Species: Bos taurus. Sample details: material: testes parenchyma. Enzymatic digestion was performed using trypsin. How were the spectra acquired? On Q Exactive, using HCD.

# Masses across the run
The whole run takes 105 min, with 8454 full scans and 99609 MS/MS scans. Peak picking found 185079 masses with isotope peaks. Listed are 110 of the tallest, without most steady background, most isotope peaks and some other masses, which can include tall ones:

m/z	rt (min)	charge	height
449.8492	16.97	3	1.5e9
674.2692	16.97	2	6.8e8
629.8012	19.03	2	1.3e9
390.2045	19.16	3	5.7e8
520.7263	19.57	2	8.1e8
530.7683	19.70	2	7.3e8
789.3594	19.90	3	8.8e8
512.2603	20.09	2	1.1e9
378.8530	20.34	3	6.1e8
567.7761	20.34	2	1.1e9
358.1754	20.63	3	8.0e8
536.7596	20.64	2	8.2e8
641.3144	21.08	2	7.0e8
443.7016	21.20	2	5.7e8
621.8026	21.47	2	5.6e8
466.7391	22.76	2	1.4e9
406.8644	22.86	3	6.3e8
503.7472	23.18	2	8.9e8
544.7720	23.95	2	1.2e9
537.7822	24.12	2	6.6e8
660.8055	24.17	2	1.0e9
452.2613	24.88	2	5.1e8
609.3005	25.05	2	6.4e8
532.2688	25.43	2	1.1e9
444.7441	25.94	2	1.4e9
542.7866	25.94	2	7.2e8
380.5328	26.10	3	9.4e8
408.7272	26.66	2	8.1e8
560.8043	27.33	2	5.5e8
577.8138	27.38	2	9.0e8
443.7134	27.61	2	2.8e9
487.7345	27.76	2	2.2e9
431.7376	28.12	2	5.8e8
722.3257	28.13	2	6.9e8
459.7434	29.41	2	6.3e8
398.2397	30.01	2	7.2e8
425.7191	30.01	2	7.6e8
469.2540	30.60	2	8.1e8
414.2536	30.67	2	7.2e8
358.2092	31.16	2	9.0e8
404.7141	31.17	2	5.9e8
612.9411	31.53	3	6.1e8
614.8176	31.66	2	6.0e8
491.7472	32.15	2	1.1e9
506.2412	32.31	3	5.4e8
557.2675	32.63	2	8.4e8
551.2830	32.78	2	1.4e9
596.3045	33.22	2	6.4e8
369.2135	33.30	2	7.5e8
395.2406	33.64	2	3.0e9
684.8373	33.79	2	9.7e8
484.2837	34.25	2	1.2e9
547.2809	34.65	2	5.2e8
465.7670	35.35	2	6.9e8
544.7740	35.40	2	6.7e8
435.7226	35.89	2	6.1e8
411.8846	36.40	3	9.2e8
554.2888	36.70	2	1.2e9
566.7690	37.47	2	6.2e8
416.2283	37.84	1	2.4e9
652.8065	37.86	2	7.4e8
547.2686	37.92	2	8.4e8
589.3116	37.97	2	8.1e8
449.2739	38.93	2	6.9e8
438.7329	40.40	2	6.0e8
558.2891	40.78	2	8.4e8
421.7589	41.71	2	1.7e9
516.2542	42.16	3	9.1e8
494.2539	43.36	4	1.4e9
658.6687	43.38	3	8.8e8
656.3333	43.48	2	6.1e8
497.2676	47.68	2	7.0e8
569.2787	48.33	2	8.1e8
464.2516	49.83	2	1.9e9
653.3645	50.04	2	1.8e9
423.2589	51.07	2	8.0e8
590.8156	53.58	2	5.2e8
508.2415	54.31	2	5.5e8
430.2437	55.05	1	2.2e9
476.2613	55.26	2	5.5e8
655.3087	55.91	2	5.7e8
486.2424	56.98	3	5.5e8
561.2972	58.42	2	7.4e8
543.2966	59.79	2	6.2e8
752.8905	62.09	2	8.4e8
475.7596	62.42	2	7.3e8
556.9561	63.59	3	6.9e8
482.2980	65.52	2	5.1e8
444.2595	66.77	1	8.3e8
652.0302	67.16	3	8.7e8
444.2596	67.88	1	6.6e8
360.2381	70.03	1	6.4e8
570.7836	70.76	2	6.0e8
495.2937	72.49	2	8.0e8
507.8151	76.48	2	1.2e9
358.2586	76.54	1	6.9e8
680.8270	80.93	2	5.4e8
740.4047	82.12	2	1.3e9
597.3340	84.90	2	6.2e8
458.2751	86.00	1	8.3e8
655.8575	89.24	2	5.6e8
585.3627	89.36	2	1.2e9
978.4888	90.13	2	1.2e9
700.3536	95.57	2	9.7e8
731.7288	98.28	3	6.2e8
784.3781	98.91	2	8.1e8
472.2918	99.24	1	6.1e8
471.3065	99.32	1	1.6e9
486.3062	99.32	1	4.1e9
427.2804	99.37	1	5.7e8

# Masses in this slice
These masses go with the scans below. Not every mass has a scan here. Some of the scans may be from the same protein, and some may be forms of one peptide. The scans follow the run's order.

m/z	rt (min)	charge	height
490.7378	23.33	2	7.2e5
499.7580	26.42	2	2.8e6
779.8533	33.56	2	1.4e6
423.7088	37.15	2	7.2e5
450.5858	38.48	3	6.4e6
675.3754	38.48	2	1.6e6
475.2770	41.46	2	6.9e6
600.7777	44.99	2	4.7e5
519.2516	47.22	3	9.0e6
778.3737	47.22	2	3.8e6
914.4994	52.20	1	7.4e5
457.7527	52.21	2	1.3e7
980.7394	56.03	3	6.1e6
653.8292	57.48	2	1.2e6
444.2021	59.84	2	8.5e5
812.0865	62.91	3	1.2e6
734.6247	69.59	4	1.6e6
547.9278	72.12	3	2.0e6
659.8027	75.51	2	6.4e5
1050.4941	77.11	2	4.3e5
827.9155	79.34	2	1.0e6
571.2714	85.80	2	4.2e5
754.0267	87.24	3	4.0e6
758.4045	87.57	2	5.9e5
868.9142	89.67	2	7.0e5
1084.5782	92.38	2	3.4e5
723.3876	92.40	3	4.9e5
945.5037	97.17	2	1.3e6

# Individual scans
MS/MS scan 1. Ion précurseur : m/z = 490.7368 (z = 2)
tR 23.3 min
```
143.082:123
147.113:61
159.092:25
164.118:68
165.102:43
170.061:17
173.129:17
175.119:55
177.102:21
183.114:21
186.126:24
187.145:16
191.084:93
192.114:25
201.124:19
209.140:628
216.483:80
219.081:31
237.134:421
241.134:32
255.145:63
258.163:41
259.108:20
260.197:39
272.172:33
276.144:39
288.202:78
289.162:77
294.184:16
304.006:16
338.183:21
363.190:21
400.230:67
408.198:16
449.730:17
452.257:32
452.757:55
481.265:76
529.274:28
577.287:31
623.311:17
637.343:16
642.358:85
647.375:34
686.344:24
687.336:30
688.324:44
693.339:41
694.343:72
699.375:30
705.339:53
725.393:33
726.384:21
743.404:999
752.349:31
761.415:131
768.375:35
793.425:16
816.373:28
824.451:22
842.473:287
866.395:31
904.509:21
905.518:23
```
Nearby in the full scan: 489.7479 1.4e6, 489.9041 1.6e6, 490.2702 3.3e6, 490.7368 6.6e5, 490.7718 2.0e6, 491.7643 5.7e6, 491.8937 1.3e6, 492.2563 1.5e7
Peak annotations:
147.113,y1
260.197,y2
577.287,y5
705.339,y6
687.336,y6-18
688.324,y6-17
816.373,y7-17
408.198,y7-18^2
259.108,b2-17
Interpretation: FQQSDDLK 90%
Probable second peptide in the scan: HVTLEQPR/2 at m/z 490.27, with y1 175.119, b2 237.134, y2 272.172, b3 338.183, y3 400.230, y4 529.274, y5 642.358, y6 743.404, y7 842.473

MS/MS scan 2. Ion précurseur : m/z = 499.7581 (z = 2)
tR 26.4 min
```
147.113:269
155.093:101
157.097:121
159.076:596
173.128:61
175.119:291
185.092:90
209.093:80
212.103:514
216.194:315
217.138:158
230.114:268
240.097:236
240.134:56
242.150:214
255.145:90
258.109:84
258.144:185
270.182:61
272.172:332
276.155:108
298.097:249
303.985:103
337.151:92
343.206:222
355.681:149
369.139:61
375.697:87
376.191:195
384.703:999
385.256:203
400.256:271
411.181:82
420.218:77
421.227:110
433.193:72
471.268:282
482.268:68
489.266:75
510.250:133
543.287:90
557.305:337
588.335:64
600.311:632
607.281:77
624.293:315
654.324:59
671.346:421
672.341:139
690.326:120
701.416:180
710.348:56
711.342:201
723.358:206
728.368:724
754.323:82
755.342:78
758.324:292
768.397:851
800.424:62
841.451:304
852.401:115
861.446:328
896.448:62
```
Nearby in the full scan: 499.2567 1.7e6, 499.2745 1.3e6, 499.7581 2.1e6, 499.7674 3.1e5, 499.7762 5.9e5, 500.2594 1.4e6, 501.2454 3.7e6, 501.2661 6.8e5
Peak annotations:
147.113,y1
276.155,y2
489.266,y4
588.335,y5
701.416,y6
861.446,y7
298.097,b2
411.181,b3
510.250,b4
624.293,b5
723.358,b6
852.401,b7
258.144,y2-18
Interpretation: HC[Carbamidomethyl]LVNVEK 99%
Probable second peptide in the scan: GVIQEQAPR/2 at m/z 499.27, with b2 157.097, y1 175.119, b3 270.182, y2 272.172, y3 343.206, y4 471.268, y5 600.311, y6 728.368, y7 841.451

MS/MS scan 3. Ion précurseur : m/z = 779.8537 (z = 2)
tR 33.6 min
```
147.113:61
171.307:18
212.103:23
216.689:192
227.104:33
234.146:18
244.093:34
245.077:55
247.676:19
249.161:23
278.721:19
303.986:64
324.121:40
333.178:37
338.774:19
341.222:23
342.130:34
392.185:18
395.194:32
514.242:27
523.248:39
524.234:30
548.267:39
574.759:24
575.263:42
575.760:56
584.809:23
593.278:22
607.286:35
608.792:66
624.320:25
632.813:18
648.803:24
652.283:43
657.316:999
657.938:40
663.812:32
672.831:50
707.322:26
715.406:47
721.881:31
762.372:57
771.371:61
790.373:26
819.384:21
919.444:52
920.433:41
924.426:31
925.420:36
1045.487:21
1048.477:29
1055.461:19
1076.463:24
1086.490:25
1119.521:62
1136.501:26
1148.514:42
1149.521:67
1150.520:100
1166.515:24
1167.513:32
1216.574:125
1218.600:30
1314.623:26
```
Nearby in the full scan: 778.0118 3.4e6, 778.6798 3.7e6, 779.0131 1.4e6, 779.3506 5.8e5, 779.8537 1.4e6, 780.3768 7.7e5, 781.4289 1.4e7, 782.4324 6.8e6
Peak annotations:
147.113,y1
333.178,y3
548.267,y5
919.444,y8
1048.477,y9
1119.521,y10
1216.574,y11
608.792,y11^2
657.316,y12^2
245.077,b2
342.130,b3
648.803,y12-17^2
324.121,b3-18
395.194,internal PPAE
524.234,internal PPAEE
Interpretation: EDPPAEEELSQGEK at M+1 99%

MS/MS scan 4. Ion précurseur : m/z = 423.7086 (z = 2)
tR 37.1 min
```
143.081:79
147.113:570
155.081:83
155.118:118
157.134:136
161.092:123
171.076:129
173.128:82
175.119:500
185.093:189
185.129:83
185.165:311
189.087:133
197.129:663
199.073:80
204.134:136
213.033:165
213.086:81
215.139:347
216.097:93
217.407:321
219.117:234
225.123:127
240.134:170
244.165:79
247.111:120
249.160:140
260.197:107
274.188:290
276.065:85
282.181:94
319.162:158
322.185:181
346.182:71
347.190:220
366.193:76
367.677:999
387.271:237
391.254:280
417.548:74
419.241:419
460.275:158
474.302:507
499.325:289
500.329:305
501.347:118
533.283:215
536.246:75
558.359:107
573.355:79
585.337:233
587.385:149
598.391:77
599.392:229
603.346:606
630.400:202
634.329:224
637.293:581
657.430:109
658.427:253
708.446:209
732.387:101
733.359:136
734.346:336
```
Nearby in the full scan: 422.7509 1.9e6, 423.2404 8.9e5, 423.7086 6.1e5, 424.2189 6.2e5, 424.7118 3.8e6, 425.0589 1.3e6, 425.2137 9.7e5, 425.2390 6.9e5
Peak annotations:
175.119,y1
322.185,y2
419.241,y3
533.283,y4
634.329,y5
366.193,y6^2
213.086,b2
185.093,a2
Interpretation: DPTNPFR 90%

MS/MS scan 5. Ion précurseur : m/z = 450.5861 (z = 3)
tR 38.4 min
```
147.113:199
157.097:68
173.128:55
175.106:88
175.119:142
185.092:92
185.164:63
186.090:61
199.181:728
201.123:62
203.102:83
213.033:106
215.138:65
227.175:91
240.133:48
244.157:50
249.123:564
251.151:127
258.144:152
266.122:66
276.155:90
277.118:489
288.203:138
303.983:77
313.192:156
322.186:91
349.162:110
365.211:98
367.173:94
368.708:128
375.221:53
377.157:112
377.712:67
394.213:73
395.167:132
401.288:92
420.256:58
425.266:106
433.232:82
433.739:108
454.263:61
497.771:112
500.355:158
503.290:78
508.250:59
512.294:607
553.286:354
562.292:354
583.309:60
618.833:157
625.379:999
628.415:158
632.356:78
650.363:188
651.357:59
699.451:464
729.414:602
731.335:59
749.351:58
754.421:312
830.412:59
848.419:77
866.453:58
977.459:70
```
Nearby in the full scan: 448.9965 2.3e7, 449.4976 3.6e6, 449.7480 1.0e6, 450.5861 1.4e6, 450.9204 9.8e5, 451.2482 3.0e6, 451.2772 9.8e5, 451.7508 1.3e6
Peak annotations:
147.113,y1
276.155,y2
375.221,y3
632.356,y6
729.414,y7
365.211,y7^2
433.739,y8^2
497.771,y10^2
562.292,y11^2
618.833,y12^2
227.175,b2
258.144,y2-18
553.286,y11-18^2
199.181,a2
266.122,internal GAH
395.167,internal EGAH
454.263,internal PGSLV
583.309,internal PGSLVE
Interpretation: LIEGAHPGSLVEK 99%
Probable second peptide in the scan: TTAQVLIR/2 at m/z 451.28, with y1 175.119, b2 203.102, y2 288.203, y3 401.288, y4 500.355, y5 628.415, y6 699.451

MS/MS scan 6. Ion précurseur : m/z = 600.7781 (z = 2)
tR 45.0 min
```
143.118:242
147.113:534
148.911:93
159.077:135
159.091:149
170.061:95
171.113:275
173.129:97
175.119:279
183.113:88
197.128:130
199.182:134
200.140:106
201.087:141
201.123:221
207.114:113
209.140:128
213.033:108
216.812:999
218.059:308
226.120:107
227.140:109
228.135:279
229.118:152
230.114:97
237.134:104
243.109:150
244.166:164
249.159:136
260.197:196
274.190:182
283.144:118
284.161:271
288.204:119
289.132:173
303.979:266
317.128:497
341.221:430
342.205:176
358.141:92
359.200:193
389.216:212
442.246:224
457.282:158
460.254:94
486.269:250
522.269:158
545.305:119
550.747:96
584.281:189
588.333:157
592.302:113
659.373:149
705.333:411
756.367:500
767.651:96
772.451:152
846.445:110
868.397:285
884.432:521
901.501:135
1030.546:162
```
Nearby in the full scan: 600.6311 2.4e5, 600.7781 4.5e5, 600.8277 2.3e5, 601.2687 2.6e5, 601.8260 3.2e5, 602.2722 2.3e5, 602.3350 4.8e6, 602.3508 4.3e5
Peak annotations:
175.119,y1
359.200,y3
522.269,y4
756.367,y6
884.432,y7
218.059,b2
317.128,b3
289.132,a3
Interpretation: C[Carbamidomethyl]GVQSFYSPR 99%

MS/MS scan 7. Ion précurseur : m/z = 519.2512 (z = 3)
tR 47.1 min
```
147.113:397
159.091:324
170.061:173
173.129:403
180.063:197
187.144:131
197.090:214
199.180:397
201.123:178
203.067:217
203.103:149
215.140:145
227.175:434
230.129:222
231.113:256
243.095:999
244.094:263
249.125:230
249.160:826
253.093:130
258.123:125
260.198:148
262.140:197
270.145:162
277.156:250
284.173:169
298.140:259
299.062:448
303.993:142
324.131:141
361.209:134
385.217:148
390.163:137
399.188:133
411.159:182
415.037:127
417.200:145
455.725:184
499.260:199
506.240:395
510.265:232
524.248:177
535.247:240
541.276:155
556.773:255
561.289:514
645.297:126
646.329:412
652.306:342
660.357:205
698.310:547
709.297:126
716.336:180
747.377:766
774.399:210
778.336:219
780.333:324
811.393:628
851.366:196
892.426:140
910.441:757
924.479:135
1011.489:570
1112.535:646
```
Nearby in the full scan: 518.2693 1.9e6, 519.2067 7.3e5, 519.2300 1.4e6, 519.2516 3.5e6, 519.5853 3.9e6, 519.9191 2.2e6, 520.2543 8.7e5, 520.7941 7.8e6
Peak annotations:
147.113,y1
284.173,y2
385.217,y3
499.260,y4
646.329,y5
747.377,y6
910.441,y7
455.725,y7^2
1011.489,y8
1112.535,y9
556.773,y9^2
244.094,b3
892.426,y7-18
417.200,internal DSIT
Interpretation: GADSITTYTFNTHK 99%

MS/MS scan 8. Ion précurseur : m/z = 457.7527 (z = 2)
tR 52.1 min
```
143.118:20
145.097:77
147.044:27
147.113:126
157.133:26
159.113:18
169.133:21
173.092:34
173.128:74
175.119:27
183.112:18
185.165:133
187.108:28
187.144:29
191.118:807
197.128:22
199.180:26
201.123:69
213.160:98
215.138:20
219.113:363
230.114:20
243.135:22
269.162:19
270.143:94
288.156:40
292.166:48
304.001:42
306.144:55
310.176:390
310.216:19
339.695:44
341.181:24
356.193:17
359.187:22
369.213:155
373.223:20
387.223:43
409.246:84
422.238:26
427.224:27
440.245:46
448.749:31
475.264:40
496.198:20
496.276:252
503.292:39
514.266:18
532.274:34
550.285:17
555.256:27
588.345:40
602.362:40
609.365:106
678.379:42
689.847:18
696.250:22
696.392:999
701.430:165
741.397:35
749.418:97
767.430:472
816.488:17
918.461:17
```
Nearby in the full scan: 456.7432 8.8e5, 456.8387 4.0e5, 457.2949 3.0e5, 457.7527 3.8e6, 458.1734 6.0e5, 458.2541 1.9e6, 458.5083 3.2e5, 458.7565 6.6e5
Peak annotations:
147.113,y1
310.176,y2
409.246,y3
496.276,y4
609.365,y5
696.392,y6
767.430,y7
219.113,b2
306.144,b3
292.166,y2-18
678.379,y6-18
339.695,y6-18^2
749.418,y7-18
191.118,a2
448.749,precursor-18^2
159.113,internal SV-28
173.128,internal SL-28
183.112,internal SL-18
187.108,internal SV
201.123,internal SL
270.143,internal SLS-18
288.156,internal SLS
387.223,internal SLSV
Interpretation: FASLSVYK 99%

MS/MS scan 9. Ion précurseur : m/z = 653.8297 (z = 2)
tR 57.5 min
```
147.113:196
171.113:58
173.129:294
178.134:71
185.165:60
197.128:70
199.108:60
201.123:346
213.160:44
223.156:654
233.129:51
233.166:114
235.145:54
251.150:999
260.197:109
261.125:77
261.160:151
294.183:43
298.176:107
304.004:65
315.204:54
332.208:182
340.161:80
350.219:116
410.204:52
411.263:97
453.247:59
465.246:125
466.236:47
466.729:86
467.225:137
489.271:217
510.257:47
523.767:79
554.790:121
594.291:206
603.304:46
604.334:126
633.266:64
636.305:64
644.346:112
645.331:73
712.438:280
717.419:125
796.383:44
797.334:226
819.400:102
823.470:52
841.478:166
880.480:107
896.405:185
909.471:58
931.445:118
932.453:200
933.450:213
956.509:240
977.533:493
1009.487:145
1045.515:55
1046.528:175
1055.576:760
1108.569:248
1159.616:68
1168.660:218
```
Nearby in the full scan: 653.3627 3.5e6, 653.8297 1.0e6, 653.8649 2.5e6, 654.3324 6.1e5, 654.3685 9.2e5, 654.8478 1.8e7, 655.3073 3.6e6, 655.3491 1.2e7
Peak annotations:
147.113,y1
797.334,y7
896.405,y8
1009.487,y9
1108.569,y10
554.790,y10^2
603.304,y11^2
199.108,b2
298.176,b3
411.263,b4
1045.515,b10
171.113,a2
Interpretation: TPVLVGSDEFDK 99%
Probable second peptide in the scan: HLVDEPQNLIK/2 at m/z 653.36, with b2 251.150, y2 260.197, b3 350.219, b4 465.246, b5 594.291, y6 712.438, b7 819.400, y7 841.478, b8 933.450, y8 956.509, b9 1046.528, y9 1055.576, b10 1159.616, y10 1168.660

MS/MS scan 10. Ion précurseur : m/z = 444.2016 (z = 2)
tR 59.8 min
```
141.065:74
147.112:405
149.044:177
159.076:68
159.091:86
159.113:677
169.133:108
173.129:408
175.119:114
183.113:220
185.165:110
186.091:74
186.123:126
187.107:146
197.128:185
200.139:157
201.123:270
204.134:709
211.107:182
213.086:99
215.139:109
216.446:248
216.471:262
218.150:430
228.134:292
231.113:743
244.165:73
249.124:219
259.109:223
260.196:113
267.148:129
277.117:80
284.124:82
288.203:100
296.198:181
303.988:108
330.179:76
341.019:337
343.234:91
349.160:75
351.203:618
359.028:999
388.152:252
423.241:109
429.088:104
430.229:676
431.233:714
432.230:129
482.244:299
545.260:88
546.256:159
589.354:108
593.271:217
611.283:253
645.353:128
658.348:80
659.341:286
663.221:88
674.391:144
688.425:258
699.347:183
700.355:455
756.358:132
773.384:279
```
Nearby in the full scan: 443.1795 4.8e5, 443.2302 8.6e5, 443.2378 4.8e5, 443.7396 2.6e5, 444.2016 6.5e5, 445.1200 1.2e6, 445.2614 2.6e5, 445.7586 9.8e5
Peak annotations:
147.112,y1
204.134,y2
351.203,y3
482.244,y4
611.283,y5
277.117,b2
186.123,y2-18
187.107,y2-17
593.271,y5-18
259.109,b2-18
388.152,b3-18
249.124,a2
Interpretation: EFEMFGK 99%

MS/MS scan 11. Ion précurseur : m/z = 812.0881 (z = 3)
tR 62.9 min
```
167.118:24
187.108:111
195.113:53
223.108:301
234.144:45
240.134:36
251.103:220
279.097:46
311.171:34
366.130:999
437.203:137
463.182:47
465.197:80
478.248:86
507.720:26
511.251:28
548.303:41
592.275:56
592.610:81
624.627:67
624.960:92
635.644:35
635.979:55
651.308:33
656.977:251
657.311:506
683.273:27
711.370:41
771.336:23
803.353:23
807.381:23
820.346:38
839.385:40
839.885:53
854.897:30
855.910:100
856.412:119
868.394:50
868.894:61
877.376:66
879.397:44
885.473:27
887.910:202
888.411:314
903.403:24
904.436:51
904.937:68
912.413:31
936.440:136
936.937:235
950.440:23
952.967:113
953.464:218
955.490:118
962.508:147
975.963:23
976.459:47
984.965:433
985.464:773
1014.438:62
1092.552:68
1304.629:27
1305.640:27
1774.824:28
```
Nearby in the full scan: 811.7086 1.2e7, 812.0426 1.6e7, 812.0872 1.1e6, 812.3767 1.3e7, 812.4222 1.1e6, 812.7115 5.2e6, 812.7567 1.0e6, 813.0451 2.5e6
Peak annotations:
885.473,y17^2
962.508,y19^2
511.251,b6
Interpretation: AEPAAAPGPPAAEGEAHVPAQLLNR 40%; alternatively anything else 60%
Probable second peptide in the scan: SYDVPPPPM[Oxidation]EPDHPFYSNISK/3 at m/z 811.71, with y2 234.144, b2 251.103, b3 366.130, b4 465.197, y5 548.303, y6 711.370, y8 955.490, y9 1092.552, y11 1304.629

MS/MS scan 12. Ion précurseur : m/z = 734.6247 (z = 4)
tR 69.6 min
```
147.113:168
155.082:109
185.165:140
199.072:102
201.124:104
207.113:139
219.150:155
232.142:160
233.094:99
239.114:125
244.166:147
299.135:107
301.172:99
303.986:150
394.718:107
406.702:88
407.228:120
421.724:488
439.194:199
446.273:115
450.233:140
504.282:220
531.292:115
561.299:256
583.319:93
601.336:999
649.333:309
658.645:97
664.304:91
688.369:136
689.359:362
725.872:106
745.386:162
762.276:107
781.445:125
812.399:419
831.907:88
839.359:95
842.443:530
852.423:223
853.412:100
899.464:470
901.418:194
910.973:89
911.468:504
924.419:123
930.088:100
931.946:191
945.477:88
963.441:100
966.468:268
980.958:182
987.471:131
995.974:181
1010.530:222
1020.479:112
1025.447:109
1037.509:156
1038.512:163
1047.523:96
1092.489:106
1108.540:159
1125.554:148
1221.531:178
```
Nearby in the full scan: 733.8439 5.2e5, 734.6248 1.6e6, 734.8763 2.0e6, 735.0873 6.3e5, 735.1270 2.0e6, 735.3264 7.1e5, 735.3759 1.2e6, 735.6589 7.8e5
Peak annotations:
147.113,y1
407.228,y3
504.282,y4
601.336,y5
301.172,y5^2
688.369,y6
745.386,y7
842.443,y8
421.724,y8^2
899.464,y9
450.233,y9^2
239.114,b2
439.194,b4
649.333,b6
812.399,b7
406.702,b7^2
911.468,b8
1010.530,b9
1125.554,b10
910.973,b16^2
1047.523,b19^2
945.477,b17-18^2
1038.512,b19-18^2
155.082,internal GP
299.135,internal GPGS
Interpretation: HTEAPLYVVDKPVLEESEGPGSPPPYK 99%
Probable second peptide in the scan: EMEENFSVEAANYQDTIGR/3 at m/z 734.99, with y2 232.142, y4 446.273, y5 561.299, y6 689.359, y7 852.423, y8 966.468, y9 1037.509, y10 1108.540

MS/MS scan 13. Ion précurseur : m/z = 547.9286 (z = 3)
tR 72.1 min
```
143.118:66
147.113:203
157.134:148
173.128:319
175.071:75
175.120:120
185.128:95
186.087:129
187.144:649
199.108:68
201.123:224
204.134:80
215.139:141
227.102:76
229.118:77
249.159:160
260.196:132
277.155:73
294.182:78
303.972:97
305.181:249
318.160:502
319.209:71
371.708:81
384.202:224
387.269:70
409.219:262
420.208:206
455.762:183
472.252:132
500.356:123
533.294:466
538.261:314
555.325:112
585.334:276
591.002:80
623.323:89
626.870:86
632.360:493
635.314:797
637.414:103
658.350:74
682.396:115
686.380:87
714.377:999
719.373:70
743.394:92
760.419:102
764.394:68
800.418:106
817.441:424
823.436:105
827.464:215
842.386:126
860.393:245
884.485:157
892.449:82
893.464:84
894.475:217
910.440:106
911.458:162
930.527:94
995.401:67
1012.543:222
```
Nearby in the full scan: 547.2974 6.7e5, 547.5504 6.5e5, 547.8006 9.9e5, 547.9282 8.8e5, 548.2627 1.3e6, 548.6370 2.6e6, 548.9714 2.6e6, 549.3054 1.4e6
Peak annotations:
175.120,y1
409.219,y3
538.261,y4
635.314,y5
318.160,y5^2
384.202,b3
860.393,b7
842.386,b7-18
Interpretation: VFHPYSEFPEFSR 99%
Probable second peptide in the scan: SREVLELGQVLDTGK/3 at m/z 548.64, with y1 147.113, y2 204.134, y3 305.181, y4 420.208, b4 472.252, y5 533.294, b5 585.334, y6 632.360, b6 714.377, y7 760.419, y8 817.441, b7 827.464, b8 884.485, y9 930.527, b9 1012.543

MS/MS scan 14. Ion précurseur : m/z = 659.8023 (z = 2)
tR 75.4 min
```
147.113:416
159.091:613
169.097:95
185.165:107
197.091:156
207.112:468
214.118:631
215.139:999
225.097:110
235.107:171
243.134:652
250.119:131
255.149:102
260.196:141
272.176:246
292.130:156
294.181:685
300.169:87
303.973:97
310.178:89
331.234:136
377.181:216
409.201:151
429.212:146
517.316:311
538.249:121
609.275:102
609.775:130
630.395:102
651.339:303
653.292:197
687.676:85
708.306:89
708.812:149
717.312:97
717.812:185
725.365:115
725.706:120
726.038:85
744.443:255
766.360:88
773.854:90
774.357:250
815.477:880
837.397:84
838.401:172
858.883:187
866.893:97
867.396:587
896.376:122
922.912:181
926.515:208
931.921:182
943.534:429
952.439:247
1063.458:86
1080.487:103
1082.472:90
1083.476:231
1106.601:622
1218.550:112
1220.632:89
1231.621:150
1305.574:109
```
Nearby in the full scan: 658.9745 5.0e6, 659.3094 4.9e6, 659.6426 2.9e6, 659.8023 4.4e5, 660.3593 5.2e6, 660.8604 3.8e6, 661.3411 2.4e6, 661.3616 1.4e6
Peak annotations: -
Interpretation: unassigned
Some peaks fit a peptide that may have been co-isolated: VNYQANIWALK/2 at m/z 660.36, with y1 147.113, b2 214.118, y2 260.196, y3 331.234, b3 377.181, y4 517.316, y5 630.395, y6 744.443, y7 815.477, y8 943.534, y9 1106.601

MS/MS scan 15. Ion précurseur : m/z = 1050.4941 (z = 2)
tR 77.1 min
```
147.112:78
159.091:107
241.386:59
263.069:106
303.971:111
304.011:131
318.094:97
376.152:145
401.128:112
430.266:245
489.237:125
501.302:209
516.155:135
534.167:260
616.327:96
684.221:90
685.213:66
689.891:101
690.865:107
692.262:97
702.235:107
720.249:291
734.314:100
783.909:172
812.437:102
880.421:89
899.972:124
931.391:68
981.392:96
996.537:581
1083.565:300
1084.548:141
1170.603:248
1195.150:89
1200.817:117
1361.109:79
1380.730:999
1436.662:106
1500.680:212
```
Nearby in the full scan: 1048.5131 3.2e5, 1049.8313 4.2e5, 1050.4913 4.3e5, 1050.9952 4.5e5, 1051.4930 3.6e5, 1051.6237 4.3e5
Peak annotations:
147.112,y1
430.266,y4
501.302,y5
616.327,y6
812.437,y8
996.537,y10
1083.565,y11
1170.603,y12
1380.730,y14
690.865,y14^2
783.909,y15^2
318.094,b3
534.167,b5
720.249,b6
401.128,b4-18
516.155,b5-18
702.235,b6-18
159.091,Imm-W
Interpretation: DDSTDWPLSSPSPVDAPSVK 99%

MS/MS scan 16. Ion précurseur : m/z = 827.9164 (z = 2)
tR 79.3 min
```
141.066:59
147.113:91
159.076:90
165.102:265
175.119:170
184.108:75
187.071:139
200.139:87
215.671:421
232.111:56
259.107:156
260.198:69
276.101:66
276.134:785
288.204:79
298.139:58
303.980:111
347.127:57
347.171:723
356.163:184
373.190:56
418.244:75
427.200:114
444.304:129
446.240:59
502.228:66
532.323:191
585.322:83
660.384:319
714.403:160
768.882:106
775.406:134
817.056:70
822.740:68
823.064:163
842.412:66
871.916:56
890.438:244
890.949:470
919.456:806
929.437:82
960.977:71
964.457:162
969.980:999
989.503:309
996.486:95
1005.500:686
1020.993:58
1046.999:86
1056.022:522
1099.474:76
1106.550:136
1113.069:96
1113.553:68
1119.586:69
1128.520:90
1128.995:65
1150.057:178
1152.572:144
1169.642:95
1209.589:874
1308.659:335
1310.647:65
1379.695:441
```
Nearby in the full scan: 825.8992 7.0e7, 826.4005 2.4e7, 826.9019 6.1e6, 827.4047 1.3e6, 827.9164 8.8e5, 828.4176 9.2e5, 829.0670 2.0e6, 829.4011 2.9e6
Peak annotations:
175.119,y1
288.204,y2
532.323,y4
660.384,y5
775.406,y6
890.438,y7
989.503,y8
1152.572,y9
1209.589,y10
1308.659,y11
1379.695,y12
276.134,b2
347.171,b3
446.240,b4
418.244,y3-17
259.107,b2-17
Interpretation: FQAVGYVDDQPFIR 99%

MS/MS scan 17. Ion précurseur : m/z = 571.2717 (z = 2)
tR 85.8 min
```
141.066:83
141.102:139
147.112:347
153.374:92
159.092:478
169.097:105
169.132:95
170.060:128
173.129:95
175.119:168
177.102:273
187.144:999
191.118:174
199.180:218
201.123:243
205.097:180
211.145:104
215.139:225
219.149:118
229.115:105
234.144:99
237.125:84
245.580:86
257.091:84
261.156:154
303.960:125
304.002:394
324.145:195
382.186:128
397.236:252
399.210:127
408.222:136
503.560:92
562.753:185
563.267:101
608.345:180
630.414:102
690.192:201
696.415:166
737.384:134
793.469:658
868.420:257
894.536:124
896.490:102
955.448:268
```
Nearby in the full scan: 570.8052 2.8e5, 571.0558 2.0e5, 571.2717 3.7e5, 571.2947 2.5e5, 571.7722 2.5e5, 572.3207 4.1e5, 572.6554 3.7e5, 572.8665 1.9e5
Peak annotations:
147.112,y1
261.156,y2
408.222,y3
608.345,y5
737.384,y6
868.420,y7
955.448,y8
562.753,precursor-17^2
159.092,Imm-W
Interpretation: WSMESIFNK 99%

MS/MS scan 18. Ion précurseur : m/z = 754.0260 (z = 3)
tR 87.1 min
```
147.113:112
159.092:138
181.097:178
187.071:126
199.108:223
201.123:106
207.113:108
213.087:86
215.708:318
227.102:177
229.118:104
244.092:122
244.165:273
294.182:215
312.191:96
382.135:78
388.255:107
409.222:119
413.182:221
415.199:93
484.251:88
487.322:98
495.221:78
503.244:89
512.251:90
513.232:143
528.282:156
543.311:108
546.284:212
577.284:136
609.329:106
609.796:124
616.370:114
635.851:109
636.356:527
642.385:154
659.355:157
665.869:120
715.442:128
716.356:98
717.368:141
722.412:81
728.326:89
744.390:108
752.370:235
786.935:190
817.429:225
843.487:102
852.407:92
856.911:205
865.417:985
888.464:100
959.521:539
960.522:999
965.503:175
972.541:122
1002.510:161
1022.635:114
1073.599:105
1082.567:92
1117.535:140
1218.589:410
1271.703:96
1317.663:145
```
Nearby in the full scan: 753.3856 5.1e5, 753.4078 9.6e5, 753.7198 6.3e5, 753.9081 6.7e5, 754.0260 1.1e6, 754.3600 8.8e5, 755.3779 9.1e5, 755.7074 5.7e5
Peak annotations:
409.222,y3
546.284,y4
659.355,y5
817.429,y7
888.464,y8
1002.510,y9
1117.535,y10
1218.589,y11
609.796,y11^2
1317.663,y12
752.370,y13^2
865.417,y15^2
187.071,b2
244.092,b3
856.911,y15-17^2
513.232,b6-18
413.182,internal PEW
415.199,internal EWV
512.251,internal PEWV
728.326,internal PEWVTD
159.092,Imm-W
Interpretation: ADGSSLPEWVTDNAGTLHFSR 99%
Probable second peptide in the scan: EAALTSEEVGADLEQVEVLQK/3 at m/z 753.38, with y1 147.113, y3 388.255, y4 487.322, y5 616.370, y7 843.487, y8 972.541

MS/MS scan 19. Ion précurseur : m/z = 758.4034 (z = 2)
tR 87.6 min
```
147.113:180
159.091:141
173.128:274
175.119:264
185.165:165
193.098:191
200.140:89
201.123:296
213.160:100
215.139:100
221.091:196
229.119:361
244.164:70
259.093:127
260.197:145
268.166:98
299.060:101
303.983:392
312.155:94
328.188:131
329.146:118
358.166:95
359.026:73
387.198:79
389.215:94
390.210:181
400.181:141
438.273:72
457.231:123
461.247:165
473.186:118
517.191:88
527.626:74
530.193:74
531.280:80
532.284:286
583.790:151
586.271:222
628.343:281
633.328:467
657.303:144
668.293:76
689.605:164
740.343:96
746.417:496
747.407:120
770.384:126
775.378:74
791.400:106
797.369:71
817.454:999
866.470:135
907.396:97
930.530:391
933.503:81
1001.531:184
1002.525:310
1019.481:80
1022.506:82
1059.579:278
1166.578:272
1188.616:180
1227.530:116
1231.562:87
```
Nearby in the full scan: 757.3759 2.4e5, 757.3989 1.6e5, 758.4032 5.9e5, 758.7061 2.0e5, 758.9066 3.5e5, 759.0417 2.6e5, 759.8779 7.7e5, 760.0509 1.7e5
Peak annotations:
175.119,y1
390.210,y3
461.247,y4
532.284,y5
633.328,y6
746.417,y7
817.454,y8
930.530,y9
1059.579,y10
1188.616,y11
229.119,b2
328.188,b3
457.231,b4
586.271,b5
201.123,a2
215.139,internal LT
259.093,internal EE
473.186,internal DVEE
Interpretation: LDVEEIALTAASQR 99%

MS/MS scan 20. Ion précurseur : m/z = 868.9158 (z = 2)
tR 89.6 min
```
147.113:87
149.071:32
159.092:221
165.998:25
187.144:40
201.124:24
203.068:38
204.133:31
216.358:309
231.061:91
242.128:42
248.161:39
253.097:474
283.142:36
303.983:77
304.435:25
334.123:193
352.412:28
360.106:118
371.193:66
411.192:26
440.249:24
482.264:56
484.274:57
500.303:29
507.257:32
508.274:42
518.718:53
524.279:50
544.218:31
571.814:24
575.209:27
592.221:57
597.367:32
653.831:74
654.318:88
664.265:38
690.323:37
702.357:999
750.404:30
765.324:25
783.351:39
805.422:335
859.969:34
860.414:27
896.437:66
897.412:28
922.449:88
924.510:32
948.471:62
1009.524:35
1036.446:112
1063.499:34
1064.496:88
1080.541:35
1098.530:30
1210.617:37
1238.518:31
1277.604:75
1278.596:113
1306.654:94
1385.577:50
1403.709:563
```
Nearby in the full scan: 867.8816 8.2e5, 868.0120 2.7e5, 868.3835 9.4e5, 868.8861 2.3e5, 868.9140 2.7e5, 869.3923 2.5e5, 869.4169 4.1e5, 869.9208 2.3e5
Peak annotations:
147.113,y1
248.161,y2
482.264,y4
783.351,y7
896.437,y8
1009.524,y9
1306.654,y12
653.831,y12^2
1403.709,y13
702.357,y13^2
334.123,b2
508.274,internal PPEAI
159.092,Imm-W
Interpretation: WM[Oxidation]PPEAILEGDFSTK 99%

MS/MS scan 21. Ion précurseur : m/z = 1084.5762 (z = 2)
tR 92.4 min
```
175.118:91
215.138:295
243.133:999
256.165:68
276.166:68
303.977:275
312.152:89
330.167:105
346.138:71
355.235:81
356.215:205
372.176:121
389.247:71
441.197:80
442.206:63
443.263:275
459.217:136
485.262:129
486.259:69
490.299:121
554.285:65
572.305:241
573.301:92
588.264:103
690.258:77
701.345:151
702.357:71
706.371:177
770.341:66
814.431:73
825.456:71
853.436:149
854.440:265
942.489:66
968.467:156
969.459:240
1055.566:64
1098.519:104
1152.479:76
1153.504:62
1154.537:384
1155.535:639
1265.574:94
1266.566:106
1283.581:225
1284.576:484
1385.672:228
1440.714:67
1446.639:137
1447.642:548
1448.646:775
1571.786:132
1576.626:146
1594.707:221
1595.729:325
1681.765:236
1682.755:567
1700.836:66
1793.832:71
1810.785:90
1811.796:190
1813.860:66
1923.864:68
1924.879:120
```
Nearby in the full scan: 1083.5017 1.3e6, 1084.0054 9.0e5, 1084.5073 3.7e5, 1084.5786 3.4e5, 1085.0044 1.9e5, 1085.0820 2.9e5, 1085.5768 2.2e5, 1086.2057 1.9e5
Peak annotations:
443.263,y4
572.305,y5
701.345,y6
814.431,y7
942.489,y8
1055.566,y9
1385.672,y12
1571.786,y14
1700.836,y15
256.165,b3
355.235,b4
554.285,y5-18
Interpretation: LAAVLESVDQSLQLEEPQAK 90%
Probable second peptide in the scan: IEIESFYEGEDFSETLTR/2 at m/z 1083.00, with y1 175.118, b2 243.133, y2 276.166, b4 485.262, y4 490.299, y6 706.371, y7 853.436, y8 968.467, y10 1154.537, y11 1283.581, y12 1446.639

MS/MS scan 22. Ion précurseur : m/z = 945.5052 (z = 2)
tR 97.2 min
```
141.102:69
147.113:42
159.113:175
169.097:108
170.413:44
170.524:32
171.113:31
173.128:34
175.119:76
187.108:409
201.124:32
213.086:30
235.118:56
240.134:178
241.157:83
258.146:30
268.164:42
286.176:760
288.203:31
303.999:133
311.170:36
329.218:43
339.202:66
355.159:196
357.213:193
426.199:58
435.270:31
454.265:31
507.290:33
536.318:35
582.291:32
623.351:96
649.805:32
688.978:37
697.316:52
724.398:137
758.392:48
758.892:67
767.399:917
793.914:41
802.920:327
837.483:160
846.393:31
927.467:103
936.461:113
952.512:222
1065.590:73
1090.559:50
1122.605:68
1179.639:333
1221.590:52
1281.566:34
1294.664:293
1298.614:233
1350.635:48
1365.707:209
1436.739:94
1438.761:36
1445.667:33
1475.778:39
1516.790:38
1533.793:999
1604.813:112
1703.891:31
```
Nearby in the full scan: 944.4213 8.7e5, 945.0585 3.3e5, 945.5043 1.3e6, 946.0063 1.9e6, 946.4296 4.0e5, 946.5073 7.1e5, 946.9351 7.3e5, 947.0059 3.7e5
Peak annotations: -
Interpretation: no confident match

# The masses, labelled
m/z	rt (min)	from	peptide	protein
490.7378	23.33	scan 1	FQQSDDLK	OGFOD1
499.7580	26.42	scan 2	HC[Carbamidomethyl]LVNVEK	PROS1
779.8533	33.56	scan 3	EDPPAEEELSQGEK at M+1	PARVG
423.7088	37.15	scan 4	DPTNPFR	ADAM10
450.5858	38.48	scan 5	LIEGAHPGSLVEK	STIM1
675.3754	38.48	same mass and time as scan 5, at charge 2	LIEGAHPGSLVEK	STIM1
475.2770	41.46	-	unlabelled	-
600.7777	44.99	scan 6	C[Carbamidomethyl]GVQSFYSPR	CENPV
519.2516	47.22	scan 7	GADSITTYTFNTHK	CENPV
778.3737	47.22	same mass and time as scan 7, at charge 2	GADSITTYTFNTHK	CENPV
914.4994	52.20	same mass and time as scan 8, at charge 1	FASLSVYK	APOH
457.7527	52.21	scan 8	FASLSVYK	APOH
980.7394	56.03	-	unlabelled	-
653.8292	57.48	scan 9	TPVLVGSDEFDK	EIF2AK3
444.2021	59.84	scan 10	EFEMFGK	PTK7
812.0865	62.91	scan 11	AEPAAAPGPPAAEGEAHVPAQLLNR (only a guess)	OTUD4, if the peptide is right
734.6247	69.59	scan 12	HTEAPLYVVDKPVLEESEGPGSPPPYK	PTK7
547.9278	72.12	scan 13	VFHPYSEFPEFSR	EFHD1
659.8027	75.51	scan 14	unlabelled	-
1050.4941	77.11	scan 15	DDSTDWPLSSPSPVDAPSVK	EIF2AK3
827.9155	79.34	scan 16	FQAVGYVDDQPFIR	IFI47
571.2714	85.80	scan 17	WSMESIFNK	PARVG
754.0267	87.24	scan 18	ADGSSLPEWVTDNAGTLHFSR	PTK7
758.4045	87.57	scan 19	LDVEEIALTAASQR	PARVG
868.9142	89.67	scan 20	WM[Oxidation]PPEAILEGDFSTK	PTK7
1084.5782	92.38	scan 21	LAAVLESVDQSLQLEEPQAK	PARVG
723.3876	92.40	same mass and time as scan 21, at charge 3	LAAVLESVDQSLQLEEPQAK	PARVG
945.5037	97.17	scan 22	unlabelled	-

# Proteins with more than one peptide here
- Scans 3, 17, 19 and 21: 4 peptides of Gamma-parvin (PARVG, A0A3Q1MWG8). These scans cover residues 113-126, 187-200 and 203-231 of its 428 residues.
- Scans 6 and 7: 2 peptides of Centromere protein V (CENPV, G3N1U1). These scans cover residues 175-188 and 197-206 of its 254 residues.
- Scans 9 and 15: 2 peptides of Eukaryotic translation initiation factor 2-alpha kinase 3 (EIF2AK3, A5D791). These scans cover residues 442-453 and 677-696 of its 1115 residues.
- Scans 10, 12, 18 and 20: 4 peptides of Inactive tyrosine-protein kinase 7 (PTK7, A0AAA9SE56). These scans cover residues 545-565, 680-706, 852-858 and 978-992 of its 1076 residues.